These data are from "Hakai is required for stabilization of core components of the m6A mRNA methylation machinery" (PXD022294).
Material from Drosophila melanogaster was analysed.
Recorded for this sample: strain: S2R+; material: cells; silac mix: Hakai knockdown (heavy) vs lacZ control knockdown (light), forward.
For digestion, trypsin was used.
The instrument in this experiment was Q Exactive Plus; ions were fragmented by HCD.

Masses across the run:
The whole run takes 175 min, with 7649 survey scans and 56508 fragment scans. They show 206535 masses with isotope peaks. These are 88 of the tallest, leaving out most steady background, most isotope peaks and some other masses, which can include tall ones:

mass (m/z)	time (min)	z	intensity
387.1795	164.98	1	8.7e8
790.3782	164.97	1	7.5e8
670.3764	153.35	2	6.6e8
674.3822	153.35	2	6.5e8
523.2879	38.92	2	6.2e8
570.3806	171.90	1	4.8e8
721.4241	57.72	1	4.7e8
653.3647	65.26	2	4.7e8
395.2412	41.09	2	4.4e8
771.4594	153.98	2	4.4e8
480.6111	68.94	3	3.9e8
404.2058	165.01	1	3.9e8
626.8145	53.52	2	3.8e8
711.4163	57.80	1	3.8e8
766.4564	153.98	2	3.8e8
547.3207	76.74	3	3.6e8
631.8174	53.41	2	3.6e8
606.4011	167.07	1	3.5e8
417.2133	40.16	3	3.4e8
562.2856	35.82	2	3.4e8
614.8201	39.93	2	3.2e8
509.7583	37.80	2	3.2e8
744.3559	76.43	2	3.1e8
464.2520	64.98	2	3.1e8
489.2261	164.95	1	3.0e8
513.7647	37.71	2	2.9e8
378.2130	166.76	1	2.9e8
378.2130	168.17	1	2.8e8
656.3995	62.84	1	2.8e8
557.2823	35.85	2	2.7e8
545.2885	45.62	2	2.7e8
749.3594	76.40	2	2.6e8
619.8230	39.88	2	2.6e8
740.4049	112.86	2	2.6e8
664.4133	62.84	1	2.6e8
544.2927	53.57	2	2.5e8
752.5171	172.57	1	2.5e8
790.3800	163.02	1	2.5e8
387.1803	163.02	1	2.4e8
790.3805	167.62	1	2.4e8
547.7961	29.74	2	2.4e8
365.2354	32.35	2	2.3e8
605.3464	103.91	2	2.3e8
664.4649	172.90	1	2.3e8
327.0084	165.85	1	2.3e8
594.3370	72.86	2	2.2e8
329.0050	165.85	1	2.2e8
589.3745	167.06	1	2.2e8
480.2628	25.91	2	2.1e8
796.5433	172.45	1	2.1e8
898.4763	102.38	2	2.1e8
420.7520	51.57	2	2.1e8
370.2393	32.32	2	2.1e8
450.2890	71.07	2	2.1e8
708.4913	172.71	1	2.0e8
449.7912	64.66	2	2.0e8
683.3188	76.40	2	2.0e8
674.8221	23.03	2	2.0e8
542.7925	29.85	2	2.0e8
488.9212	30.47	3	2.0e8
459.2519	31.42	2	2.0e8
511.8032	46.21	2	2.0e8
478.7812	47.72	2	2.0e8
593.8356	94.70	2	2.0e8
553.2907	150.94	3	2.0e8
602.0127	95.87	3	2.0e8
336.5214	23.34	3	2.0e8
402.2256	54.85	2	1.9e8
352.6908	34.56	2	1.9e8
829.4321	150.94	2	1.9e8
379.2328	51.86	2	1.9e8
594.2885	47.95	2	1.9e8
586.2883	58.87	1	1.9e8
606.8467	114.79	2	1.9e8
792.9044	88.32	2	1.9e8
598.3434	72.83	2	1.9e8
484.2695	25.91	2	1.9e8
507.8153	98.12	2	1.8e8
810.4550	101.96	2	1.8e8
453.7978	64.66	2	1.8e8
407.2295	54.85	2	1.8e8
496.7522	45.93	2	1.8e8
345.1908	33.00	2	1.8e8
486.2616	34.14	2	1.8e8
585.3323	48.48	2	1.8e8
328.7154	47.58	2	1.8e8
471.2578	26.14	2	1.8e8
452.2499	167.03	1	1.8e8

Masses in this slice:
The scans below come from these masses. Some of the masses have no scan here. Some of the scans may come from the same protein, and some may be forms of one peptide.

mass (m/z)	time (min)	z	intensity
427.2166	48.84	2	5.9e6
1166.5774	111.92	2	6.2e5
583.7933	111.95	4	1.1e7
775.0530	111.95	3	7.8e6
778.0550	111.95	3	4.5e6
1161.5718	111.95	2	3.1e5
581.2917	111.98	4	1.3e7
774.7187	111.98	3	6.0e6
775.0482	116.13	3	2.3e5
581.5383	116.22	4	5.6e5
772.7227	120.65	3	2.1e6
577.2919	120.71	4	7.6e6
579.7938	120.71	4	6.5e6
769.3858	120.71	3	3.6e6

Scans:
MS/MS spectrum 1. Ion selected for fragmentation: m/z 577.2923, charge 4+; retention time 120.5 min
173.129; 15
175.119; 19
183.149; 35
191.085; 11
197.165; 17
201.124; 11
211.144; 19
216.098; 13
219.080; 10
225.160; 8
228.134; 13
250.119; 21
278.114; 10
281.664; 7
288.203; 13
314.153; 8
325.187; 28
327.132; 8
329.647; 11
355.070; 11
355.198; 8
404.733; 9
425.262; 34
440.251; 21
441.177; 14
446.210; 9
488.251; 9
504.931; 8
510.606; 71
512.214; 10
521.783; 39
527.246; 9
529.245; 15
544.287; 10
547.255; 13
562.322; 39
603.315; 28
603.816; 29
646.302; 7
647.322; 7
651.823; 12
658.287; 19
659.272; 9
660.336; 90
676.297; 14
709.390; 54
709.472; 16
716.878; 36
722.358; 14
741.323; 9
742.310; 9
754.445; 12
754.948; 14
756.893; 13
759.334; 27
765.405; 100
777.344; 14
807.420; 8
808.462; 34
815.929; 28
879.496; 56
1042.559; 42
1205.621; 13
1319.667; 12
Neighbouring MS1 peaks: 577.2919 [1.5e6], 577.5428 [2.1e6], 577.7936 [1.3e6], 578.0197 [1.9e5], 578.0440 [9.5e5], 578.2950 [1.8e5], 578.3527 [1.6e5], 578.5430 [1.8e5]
Best hit: MSLNTETPLNYYAVFHHLR
Assignment confidence: secure
Peaks accounted for: SL-CO internal (173.13); y1 (175.12); PL-CO internal (183.15); a2 (191.09); SL internal (201.12); PL internal (211.14); NT internal (216.10); b2 (219.08); LN internal (228.13); NY-CO internal (250.12); NY internal (278.11); y4++ (281.66); y2 (288.20); b3-H2O (314.15); PLN internal (325.19); YY internal (327.13); y5++ (355.20); y6++ (404.73); y3 (425.26); y7++ (440.25); NYY internal (441.18); b4 (446.21); PLNY internal (488.25); y12+++ (510.61); NYYA internal (512.21); y8++ (521.78); b5-H2O (529.25); y13+++ (544.29); b5 (547.26); y4 (562.32); y9++ (603.32); y9++ isotope (603.82); y10-NH3++ (651.82); b6-H2O (658.29); b6-NH3 (659.27); y10++ (660.34); b6 (676.30); y5 (709.39); y11++ (716.88); y12-NH3++ (756.89); b7-H2O (759.33); y12++ (765.41); b7 (777.34); y13-NH3++ (807.42); y6 (808.46); y13++ (815.93); y7 (879.50); y8 (1042.56); y9 (1205.62); y10 (1319.67)

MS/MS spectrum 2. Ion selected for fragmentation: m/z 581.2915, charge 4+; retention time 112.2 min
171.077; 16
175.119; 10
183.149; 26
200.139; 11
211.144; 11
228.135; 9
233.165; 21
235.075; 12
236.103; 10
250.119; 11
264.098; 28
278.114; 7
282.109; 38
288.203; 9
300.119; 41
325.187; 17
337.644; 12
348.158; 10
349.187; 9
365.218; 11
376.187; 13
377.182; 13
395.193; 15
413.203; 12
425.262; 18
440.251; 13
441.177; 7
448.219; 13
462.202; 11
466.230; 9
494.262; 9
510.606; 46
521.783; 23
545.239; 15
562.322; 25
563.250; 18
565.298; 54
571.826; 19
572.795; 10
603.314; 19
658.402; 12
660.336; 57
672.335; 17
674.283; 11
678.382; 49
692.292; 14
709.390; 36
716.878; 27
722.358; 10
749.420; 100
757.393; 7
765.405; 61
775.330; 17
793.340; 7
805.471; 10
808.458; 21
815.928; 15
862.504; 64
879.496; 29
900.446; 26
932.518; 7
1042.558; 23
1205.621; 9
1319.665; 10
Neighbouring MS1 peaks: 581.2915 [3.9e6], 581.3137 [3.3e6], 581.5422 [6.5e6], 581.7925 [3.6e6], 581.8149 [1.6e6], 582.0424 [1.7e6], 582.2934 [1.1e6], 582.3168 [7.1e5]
Compared with scan 1, the neutral mass is about 16.00 Da heavier. The peaks in common include scan 1's y9, y9++, y10, y10++, y11++, y12++, y12+++ and y13++. Moved by the same mass: that scan's b2 to 235.08, b4 to 462.20, b5 to 563.25, b6 to 692.29, b7 to 793.34.
Best hit: M[Oxidation]SLNTETPLNYYAVFHHLR
Assignment confidence: secure
Peaks accounted for: b2-CH4SO (171.08); y1 (175.12); PL-CO internal (183.15); LN-CO internal (200.14); PL internal (211.14); LN internal (228.14); b2 (235.08); NY-CO internal (250.12); NY internal (278.11); y2 (288.20); PLN internal (325.19); b3 (348.16); y3 (425.26); y7++ (440.25); NYY internal (441.18); b4 (462.20); y12+++ (510.61); y8++ (521.78); b5-H2O (545.24); y4 (562.32); b5 (563.25); y9++ (603.31); y10++ (660.34); b6-H2O (674.28); b6 (692.29); y5 (709.39); y11++ (716.88); y12++ (765.41); b7-H2O (775.33); b7 (793.34); y6 (808.46); y13++ (815.93); y7 (879.50); y8 (1042.56); y9 (1205.62); y10 (1319.67)

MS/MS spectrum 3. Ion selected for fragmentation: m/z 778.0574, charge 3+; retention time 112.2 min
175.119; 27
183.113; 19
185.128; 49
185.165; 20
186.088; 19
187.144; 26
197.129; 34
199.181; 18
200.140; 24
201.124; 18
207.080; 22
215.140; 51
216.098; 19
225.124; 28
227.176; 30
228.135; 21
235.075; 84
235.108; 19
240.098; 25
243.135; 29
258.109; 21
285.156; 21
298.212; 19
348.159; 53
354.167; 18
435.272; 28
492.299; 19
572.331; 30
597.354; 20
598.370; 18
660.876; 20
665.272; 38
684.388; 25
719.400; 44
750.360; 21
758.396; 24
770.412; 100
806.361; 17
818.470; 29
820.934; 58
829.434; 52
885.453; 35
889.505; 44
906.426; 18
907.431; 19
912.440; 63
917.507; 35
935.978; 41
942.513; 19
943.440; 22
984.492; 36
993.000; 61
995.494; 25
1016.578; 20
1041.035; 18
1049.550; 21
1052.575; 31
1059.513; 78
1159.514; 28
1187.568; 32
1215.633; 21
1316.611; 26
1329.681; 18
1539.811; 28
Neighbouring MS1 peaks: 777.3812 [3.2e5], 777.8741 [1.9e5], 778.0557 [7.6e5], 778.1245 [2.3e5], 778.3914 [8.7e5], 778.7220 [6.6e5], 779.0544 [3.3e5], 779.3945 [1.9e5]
Against scan 2, the neutral mass is about 10.01 Da heavier. Shared peaks include that scan's b2 and b3. Moved by the same mass: that scan's y1 to 185.13, y2 to 298.21, y3 to 435.27, y4 to 572.33, y5 to 719.40.
Best hit: M[Oxidation]SLNTETPLNYYAVFHHLR[Label:13C(6)15N(4)]
Assignment confidence: secure
Peaks accounted for: SL-H2O internal (183.11); y1 (185.13); LN-CO internal (200.14); SL internal (201.12); a2 (207.08); NT internal (216.10); LN internal (228.14); b2 (235.08); YA internal (235.11); y2 (298.21); b3 (348.16); y3 (435.27); y4 (572.33); y5 (719.40); y12++ (770.41); y6 (818.47); y13++ (820.93); y14++ (885.45); y7 (889.51); y15++ (935.98); y16-NH3++ (984.49); y16++ (993.00); y17-NH3++ (1041.04); y17++ (1049.55); y8 (1052.58); y9 (1215.63); y10 (1329.68); y12 (1539.81)

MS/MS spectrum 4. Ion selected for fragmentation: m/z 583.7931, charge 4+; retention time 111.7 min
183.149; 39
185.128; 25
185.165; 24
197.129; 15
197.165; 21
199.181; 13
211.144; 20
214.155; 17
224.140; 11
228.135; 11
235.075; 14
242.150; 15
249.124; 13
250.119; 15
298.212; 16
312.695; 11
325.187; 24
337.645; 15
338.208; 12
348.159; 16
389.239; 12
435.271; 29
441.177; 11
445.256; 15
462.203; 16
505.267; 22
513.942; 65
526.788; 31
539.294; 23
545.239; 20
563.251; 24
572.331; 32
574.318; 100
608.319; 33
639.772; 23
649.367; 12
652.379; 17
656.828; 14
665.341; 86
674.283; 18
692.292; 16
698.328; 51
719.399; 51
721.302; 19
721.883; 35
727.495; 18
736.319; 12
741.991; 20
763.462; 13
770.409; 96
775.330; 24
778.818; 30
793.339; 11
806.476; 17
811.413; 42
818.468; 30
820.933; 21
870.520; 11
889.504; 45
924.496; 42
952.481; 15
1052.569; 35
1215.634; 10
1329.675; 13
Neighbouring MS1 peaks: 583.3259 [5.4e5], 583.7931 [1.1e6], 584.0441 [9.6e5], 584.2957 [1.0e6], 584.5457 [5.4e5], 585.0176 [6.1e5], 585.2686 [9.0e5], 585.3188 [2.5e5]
The same neutral mass as scan 3, in a different charge state. The peaks in common include that scan's y5, y6, y7, y8, y9, y10, y12++ and y13++.
Best hit: M[Oxidation]SLNTETPLNYYAVFHHLR[Label:13C(6)15N(4)]
Assignment confidence: secure
Peaks accounted for: PL-CO internal (183.15); y1 (185.13); PL internal (211.14); LN internal (228.14); b2 (235.08); y2 (298.21); PLN internal (325.19); b3 (348.16); y3 (435.27); NYY internal (441.18); y7++ (445.26); b4 (462.20); y12+++ (513.94); y8++ (526.79); b5-H2O (545.24); b5 (563.25); y4 (572.33); y9++ (608.32); y10-NH3++ (656.83); y10++ (665.34); b6-H2O (674.28); b6 (692.29); y5 (719.40); y11++ (721.88); y12++ (770.41); b7-H2O (775.33); b7 (793.34); y6 (818.47); y13++ (820.93); y7 (889.50); y8 (1052.57); y9 (1215.63); y10 (1329.68)

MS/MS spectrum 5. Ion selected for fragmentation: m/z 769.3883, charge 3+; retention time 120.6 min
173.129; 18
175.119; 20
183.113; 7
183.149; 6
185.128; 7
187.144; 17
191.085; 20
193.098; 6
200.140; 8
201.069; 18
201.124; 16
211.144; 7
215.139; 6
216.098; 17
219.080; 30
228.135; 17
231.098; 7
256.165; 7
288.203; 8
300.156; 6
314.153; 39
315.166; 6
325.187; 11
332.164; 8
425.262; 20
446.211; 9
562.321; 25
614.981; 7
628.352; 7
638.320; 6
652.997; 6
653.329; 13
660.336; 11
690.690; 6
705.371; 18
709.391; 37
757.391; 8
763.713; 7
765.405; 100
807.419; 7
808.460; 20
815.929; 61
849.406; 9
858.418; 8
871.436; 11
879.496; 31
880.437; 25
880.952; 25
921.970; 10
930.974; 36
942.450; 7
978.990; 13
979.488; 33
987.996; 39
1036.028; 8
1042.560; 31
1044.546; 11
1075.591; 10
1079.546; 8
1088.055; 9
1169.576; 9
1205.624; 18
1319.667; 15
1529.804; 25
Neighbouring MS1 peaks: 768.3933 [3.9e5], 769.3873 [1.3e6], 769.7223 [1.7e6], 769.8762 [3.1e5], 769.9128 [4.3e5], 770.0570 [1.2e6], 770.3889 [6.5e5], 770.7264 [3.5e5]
The same neutral mass as scan 1, in a different charge state and at about the same time. Recurring here: scan 1's y6, y7, y8, y9, y10, y10++, y12++ and y13++.
Best hit: MSLNTETPLNYYAVFHHLR
Assignment confidence: secure
Peaks accounted for: SL-CO internal (173.13); y1 (175.12); SL-H2O internal (183.11); PL-CO internal (183.15); a2 (191.09); LN-CO internal (200.14); b2-H2O (201.07); SL internal (201.12); PL internal (211.14); NT internal (216.10); b2 (219.08); LN internal (228.14); TE internal (231.10); y2 (288.20); b3-H2O (314.15); SLN internal (315.17); PLN internal (325.19); b3 (332.16); y3 (425.26); b4 (446.21); y4 (562.32); y10++ (660.34); y5 (709.39); precursor-NH3+++ (763.71); y12++ (765.41); y13-NH3++ (807.42); y6 (808.46); y13++ (815.93); y7 (879.50); y15-H2O++ (921.97); y15++ (930.97); y16-H2O++ (978.99); y16-NH3++ (979.49); y16++ (988.00); y17-NH3++ (1036.03); y8 (1042.56); y17++ (1044.55); y18-NH3++ (1079.55); y18++ (1088.06); y9 (1205.62); y10 (1319.67); y12 (1529.80)

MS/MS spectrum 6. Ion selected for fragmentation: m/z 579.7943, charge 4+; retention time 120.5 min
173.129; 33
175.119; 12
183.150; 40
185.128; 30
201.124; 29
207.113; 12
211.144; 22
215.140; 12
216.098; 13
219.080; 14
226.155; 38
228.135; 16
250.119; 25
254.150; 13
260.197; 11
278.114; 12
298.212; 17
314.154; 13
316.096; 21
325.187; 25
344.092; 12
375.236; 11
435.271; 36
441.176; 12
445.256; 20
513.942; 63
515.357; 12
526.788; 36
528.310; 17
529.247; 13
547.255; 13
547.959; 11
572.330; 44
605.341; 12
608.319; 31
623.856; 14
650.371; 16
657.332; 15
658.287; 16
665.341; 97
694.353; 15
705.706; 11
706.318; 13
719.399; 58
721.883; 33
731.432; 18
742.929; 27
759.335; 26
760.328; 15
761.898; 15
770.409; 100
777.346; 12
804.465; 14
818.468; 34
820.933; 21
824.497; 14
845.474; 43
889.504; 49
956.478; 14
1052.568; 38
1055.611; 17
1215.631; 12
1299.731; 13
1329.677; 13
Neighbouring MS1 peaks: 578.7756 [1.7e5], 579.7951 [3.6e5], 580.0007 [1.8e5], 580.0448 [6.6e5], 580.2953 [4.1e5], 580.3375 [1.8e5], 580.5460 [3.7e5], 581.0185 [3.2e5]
Relative to scan 5, the neutral mass is about 10.01 Da heavier. Recurring here: scan 5's b2. Moved by the same mass: that scan's y1 to 185.13, y2 to 298.21, y3 to 435.27, y4 to 572.33, y5 to 719.40.
Best hit: MSLNTETPLNYYAVFHHLR[Label:13C(6)15N(4)]
Assignment confidence: secure
Peaks accounted for: SL-CO internal (173.13); PL-CO internal (183.15); y1 (185.13); SL internal (201.12); PL internal (211.14); NT internal (216.10); b2 (219.08); LN internal (228.14); NY-CO internal (250.12); NY internal (278.11); y2 (298.21); b3-H2O (314.15); PLN internal (325.19); y3 (435.27); NYY internal (441.18); y7++ (445.26); y12+++ (513.94); y8++ (526.79); b5-H2O (529.25); b5 (547.26); y4 (572.33); y9++ (608.32); b6-H2O (658.29); y10++ (665.34); y5 (719.40); y11++ (721.88); b7-H2O (759.34); y12-NH3++ (761.90); y12++ (770.41); b7 (777.35); y6 (818.47); y13++ (820.93); y7 (889.50); y8 (1052.57); y9 (1215.63); y10 (1329.68)

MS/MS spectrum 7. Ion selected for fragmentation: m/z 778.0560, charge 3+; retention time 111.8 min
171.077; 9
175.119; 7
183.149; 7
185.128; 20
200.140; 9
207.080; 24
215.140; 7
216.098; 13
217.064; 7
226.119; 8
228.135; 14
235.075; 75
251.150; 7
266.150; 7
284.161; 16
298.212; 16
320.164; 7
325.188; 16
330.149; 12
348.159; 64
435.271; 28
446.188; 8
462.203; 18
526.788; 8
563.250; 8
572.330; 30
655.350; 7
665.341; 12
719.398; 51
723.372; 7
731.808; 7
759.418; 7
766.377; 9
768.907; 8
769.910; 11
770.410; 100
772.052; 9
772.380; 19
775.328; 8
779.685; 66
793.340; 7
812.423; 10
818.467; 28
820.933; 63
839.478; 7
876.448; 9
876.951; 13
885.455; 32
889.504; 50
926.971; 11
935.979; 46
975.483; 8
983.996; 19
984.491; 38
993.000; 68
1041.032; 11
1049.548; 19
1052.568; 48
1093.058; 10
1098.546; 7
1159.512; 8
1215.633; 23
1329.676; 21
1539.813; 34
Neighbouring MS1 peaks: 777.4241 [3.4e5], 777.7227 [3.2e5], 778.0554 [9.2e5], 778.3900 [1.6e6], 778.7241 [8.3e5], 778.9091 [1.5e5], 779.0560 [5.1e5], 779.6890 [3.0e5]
The same neutral mass as scan 4, at another charge and at about the same time. The peaks in common include scan 4's y7, y8, y8++, y9, y10, y10++, y12++ and y13++.
Best hit: M[Oxidation]SLNTETPLNYYAVFHHLR[Label:13C(6)15N(4)]
Assignment confidence: secure
Peaks accounted for: b2-CH4SO (171.08); y1 (185.13); LN-CO internal (200.14); a2 (207.08); NT internal (216.10); b2-H2O (217.06); LN internal (228.14); b2 (235.08); HL internal (251.15); b3-CH4SO (284.16); y2 (298.21); a3 (320.16); PLN internal (325.19); b3-H2O (330.15); b3 (348.16); y3 (435.27); NTET internal (446.19); b4 (462.20); y8++ (526.79); b5 (563.25); y4 (572.33); y10++ (665.34); y5 (719.40); y12++ (770.41); precursor-H2O+++ (772.05); precursor-NH3+++ (772.38); b7-H2O (775.33); b7 (793.34); y13-NH3++ (812.42); y6 (818.47); y13++ (820.93); y14-H2O++ (876.45); y14-H2O++ isotope (876.95); y14++ (885.46); y7 (889.50); y15-H2O++ (926.97); y15++ (935.98); y16-H2O++ (984.00); y16-NH3++ (984.49); y16++ (993.00); y17-NH3++ (1041.03); y17++ (1049.55); y8 (1052.57); y18++ (1093.06); y9 (1215.63); y10 (1329.68); y12 (1539.81)

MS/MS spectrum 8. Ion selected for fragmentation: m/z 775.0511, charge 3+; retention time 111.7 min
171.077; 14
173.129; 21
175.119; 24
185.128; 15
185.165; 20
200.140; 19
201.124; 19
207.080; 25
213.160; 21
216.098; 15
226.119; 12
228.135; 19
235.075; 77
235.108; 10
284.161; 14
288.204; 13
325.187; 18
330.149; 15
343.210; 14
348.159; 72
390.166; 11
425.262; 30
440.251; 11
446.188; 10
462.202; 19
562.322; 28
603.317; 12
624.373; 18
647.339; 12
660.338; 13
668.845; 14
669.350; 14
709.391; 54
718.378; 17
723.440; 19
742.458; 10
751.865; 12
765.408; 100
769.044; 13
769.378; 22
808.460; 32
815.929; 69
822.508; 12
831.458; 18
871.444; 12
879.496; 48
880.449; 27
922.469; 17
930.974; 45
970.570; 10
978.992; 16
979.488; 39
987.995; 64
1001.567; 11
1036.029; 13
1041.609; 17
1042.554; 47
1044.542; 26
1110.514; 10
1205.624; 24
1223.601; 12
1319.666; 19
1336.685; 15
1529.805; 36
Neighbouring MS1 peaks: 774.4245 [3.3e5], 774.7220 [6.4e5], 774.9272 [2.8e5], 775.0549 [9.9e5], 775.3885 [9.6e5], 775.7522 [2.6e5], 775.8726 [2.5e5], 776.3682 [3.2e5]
Best hit: M[Oxidation]SLNTETPLNYYAVFHHLR as its M+1 isotope
Assignment confidence: secure
Peaks accounted for: b2-CH4SO (171.08); SL-CO internal (173.13); y1 (175.12); LN-CO internal (200.14); SL internal (201.12); a2 (207.08); NT internal (216.10); LN internal (228.14); b2 (235.08); YA internal (235.11); b3-CH4SO (284.16); y2 (288.20); PLN internal (325.19); b3-H2O (330.15); b3 (348.16); y3 (425.26); y7++ (440.25); NTET internal (446.19); b4 (462.20); y4 (562.32); y9++ (603.32); y10++ (660.34); y5 (709.39); y12++ (765.41); precursor-NH3+++ (769.04); precursor-NH3+++ isotope (769.38); y6 (808.46); y13++ (815.93); y14-H2O++ (871.44); y7 (879.50); y14++ (880.45); y15-NH3++ (922.47); y15++ (930.97); y16-H2O++ (978.99); y16-NH3++ (979.49); y16++ (988.00); y17-NH3++ (1036.03); y8 (1042.55); y17++ (1044.54); y9 (1205.62); y10 (1319.67); y12 (1529.81)

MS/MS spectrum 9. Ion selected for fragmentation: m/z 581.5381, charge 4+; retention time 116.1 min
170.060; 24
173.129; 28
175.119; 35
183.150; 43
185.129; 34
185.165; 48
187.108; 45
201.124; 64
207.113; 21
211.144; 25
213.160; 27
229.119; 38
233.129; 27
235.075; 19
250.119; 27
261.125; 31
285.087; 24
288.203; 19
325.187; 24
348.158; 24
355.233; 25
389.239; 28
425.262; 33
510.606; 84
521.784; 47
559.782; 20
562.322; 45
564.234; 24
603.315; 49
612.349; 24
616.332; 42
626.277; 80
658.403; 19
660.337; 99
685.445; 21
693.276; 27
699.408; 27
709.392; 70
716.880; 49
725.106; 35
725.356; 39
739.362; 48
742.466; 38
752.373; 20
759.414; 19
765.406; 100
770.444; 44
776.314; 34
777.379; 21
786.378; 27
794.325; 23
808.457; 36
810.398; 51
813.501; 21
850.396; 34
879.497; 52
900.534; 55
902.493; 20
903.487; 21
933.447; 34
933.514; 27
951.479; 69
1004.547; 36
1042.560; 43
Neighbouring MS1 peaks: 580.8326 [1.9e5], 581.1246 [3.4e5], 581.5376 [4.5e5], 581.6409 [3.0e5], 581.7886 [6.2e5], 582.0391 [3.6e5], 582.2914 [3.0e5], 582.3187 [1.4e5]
Relative to scan 2, the neutral mass is about 0.99 Da heavier. Shared peaks include scan 2's y7, y8, y8++, y9++, y10++, y11++, y12++ and y12+++. Shifted by that mass: scan 2's b5 to 564.23, b6 to 693.28, b7 to 794.33.
Best hit: M[Oxidation]SLN[Deamidated]TETPLNYYAVFHHLR
Assignment confidence: probable
Peaks accounted for: y1 (175.12); b2 (235.08); y2 (288.20); PLN internal (325.19); b3 (348.16); y3 (425.26); y12+++ (510.61); y8++ (521.78); y4 (562.32); b5 (564.23); y9++ (603.32); y10++ (660.34); b6 (693.28); y5 (709.39); y11++ (716.88); y12++ (765.41); b7-H2O (776.31); b7 (794.33); y6 (808.46); y7 (879.50); y8 (1042.56)

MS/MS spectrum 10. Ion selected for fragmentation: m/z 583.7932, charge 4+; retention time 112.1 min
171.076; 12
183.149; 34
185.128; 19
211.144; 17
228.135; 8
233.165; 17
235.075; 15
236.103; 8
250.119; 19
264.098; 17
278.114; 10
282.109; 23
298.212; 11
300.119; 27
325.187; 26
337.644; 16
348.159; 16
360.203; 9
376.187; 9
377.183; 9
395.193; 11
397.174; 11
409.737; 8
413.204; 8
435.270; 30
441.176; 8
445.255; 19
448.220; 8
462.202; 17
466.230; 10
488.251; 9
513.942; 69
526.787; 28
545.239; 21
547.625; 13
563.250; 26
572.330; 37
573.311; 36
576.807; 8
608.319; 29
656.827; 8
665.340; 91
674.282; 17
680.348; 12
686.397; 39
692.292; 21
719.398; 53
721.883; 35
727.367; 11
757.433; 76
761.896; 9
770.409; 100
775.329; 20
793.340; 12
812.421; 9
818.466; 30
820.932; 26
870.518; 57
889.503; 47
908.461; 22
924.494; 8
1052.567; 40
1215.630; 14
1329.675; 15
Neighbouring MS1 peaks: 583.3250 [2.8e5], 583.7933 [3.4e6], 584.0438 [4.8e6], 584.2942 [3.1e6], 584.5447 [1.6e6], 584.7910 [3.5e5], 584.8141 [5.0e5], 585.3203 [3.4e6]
The same precursor as scan 4 and at about the same time. Recurring here: scan 4's y9, y9++, y10, y10++, y11++, y12++, y12+++ and y13++.
Best hit: M[Oxidation]SLNTETPLNYYAVFHHLR[Label:13C(6)15N(4)]
Assignment confidence: secure
Peaks accounted for: b2-CH4SO (171.08); PL-CO internal (183.15); y1 (185.13); PL internal (211.14); LN internal (228.14); b2 (235.08); NY-CO internal (250.12); NY internal (278.11); y2 (298.21); PLN internal (325.19); b3 (348.16); y5++ (360.20); y6++ (409.74); y3 (435.27); NYY internal (441.18); y7++ (445.26); b4 (462.20); PLNY internal (488.25); y12+++ (513.94); y8++ (526.79); b5-H2O (545.24); y13+++ (547.63); b5 (563.25); y4 (572.33); y9++ (608.32); y10-NH3++ (656.83); y10++ (665.34); b6-H2O (674.28); b6 (692.29); y5 (719.40); y11++ (721.88); y12-NH3++ (761.90); y12++ (770.41); b7-H2O (775.33); b7 (793.34); y13-NH3++ (812.42); y6 (818.47); y13++ (820.93); y7 (889.50); y8 (1052.57); y9 (1215.63); y10 (1329.68)

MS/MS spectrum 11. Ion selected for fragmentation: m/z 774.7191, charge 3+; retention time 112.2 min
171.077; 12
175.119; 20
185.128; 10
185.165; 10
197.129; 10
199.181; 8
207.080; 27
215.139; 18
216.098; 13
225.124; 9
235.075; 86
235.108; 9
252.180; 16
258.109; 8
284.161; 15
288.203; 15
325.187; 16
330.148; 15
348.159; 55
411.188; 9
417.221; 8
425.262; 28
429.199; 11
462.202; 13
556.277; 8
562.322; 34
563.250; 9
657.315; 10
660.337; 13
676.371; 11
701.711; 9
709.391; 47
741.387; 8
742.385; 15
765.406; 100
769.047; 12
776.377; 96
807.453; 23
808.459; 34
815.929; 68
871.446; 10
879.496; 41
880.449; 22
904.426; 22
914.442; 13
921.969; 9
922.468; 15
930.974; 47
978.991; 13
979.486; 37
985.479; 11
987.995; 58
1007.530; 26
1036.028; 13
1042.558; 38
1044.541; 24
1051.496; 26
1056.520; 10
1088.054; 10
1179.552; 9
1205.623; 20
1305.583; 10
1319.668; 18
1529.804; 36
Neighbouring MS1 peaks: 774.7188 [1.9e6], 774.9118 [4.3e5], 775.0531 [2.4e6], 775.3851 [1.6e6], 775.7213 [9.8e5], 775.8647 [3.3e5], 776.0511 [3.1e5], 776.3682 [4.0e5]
The same neutral mass as scan 2, in a different charge state and at about the same time. Shared peaks include scan 2's y6, y7, y8, y9, y10, y10++, y12++ and y13++.
Best hit: M[Oxidation]SLNTETPLNYYAVFHHLR
Assignment confidence: secure
Peaks accounted for: b2-CH4SO (171.08); y1 (175.12); a2 (207.08); NT internal (216.10); b2 (235.08); YA internal (235.11); b3-CH4SO (284.16); y2 (288.20); PLN internal (325.19); b3-H2O (330.15); b3 (348.16); y3 (425.26); TETP internal (429.20); b4 (462.20); y4 (562.32); b5 (563.25); y10++ (660.34); y5 (709.39); y12++ (765.41); precursor-NH3+++ (769.05); y6 (808.46); y13++ (815.93); y14-H2O++ (871.45); y7 (879.50); y14++ (880.45); y15-H2O++ (921.97); y15-NH3++ (922.47); y15++ (930.97); y16-H2O++ (978.99); y16-NH3++ (979.49); y16++ (988.00); y17-NH3++ (1036.03); y8 (1042.56); y17++ (1044.54); y18++ (1088.05); y9 (1205.62); y10 (1319.67); y12 (1529.80)

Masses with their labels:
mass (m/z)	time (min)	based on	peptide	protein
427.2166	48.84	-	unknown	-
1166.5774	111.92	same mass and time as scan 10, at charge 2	M[Oxidation]SLNTETPLNYYAVFHHLR[Label:13C(6)15N(4)]	Hacl
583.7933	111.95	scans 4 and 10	M[Oxidation]SLNTETPLNYYAVFHHLR[Label:13C(6)15N(4)]	Hacl
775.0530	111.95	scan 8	M[Oxidation]SLNTETPLNYYAVFHHLR as its M+1 isotope	Hacl
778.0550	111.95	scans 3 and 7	M[Oxidation]SLNTETPLNYYAVFHHLR[Label:13C(6)15N(4)]	Hacl
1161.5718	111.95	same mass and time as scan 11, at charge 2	M[Oxidation]SLNTETPLNYYAVFHHLR	Hacl
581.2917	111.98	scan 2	M[Oxidation]SLNTETPLNYYAVFHHLR	Hacl
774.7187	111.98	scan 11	M[Oxidation]SLNTETPLNYYAVFHHLR	Hacl
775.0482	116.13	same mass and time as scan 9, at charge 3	M[Oxidation]SLN[Deamidated]TETPLNYYAVFHHLR	Hacl
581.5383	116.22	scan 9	M[Oxidation]SLN[Deamidated]TETPLNYYAVFHHLR	Hacl
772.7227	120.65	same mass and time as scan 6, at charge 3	MSLNTETPLNYYAVFHHLR[Label:13C(6)15N(4)]	Hacl
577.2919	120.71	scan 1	MSLNTETPLNYYAVFHHLR	Hacl
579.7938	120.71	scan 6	MSLNTETPLNYYAVFHHLR[Label:13C(6)15N(4)]	Hacl
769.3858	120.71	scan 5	MSLNTETPLNYYAVFHHLR	Hacl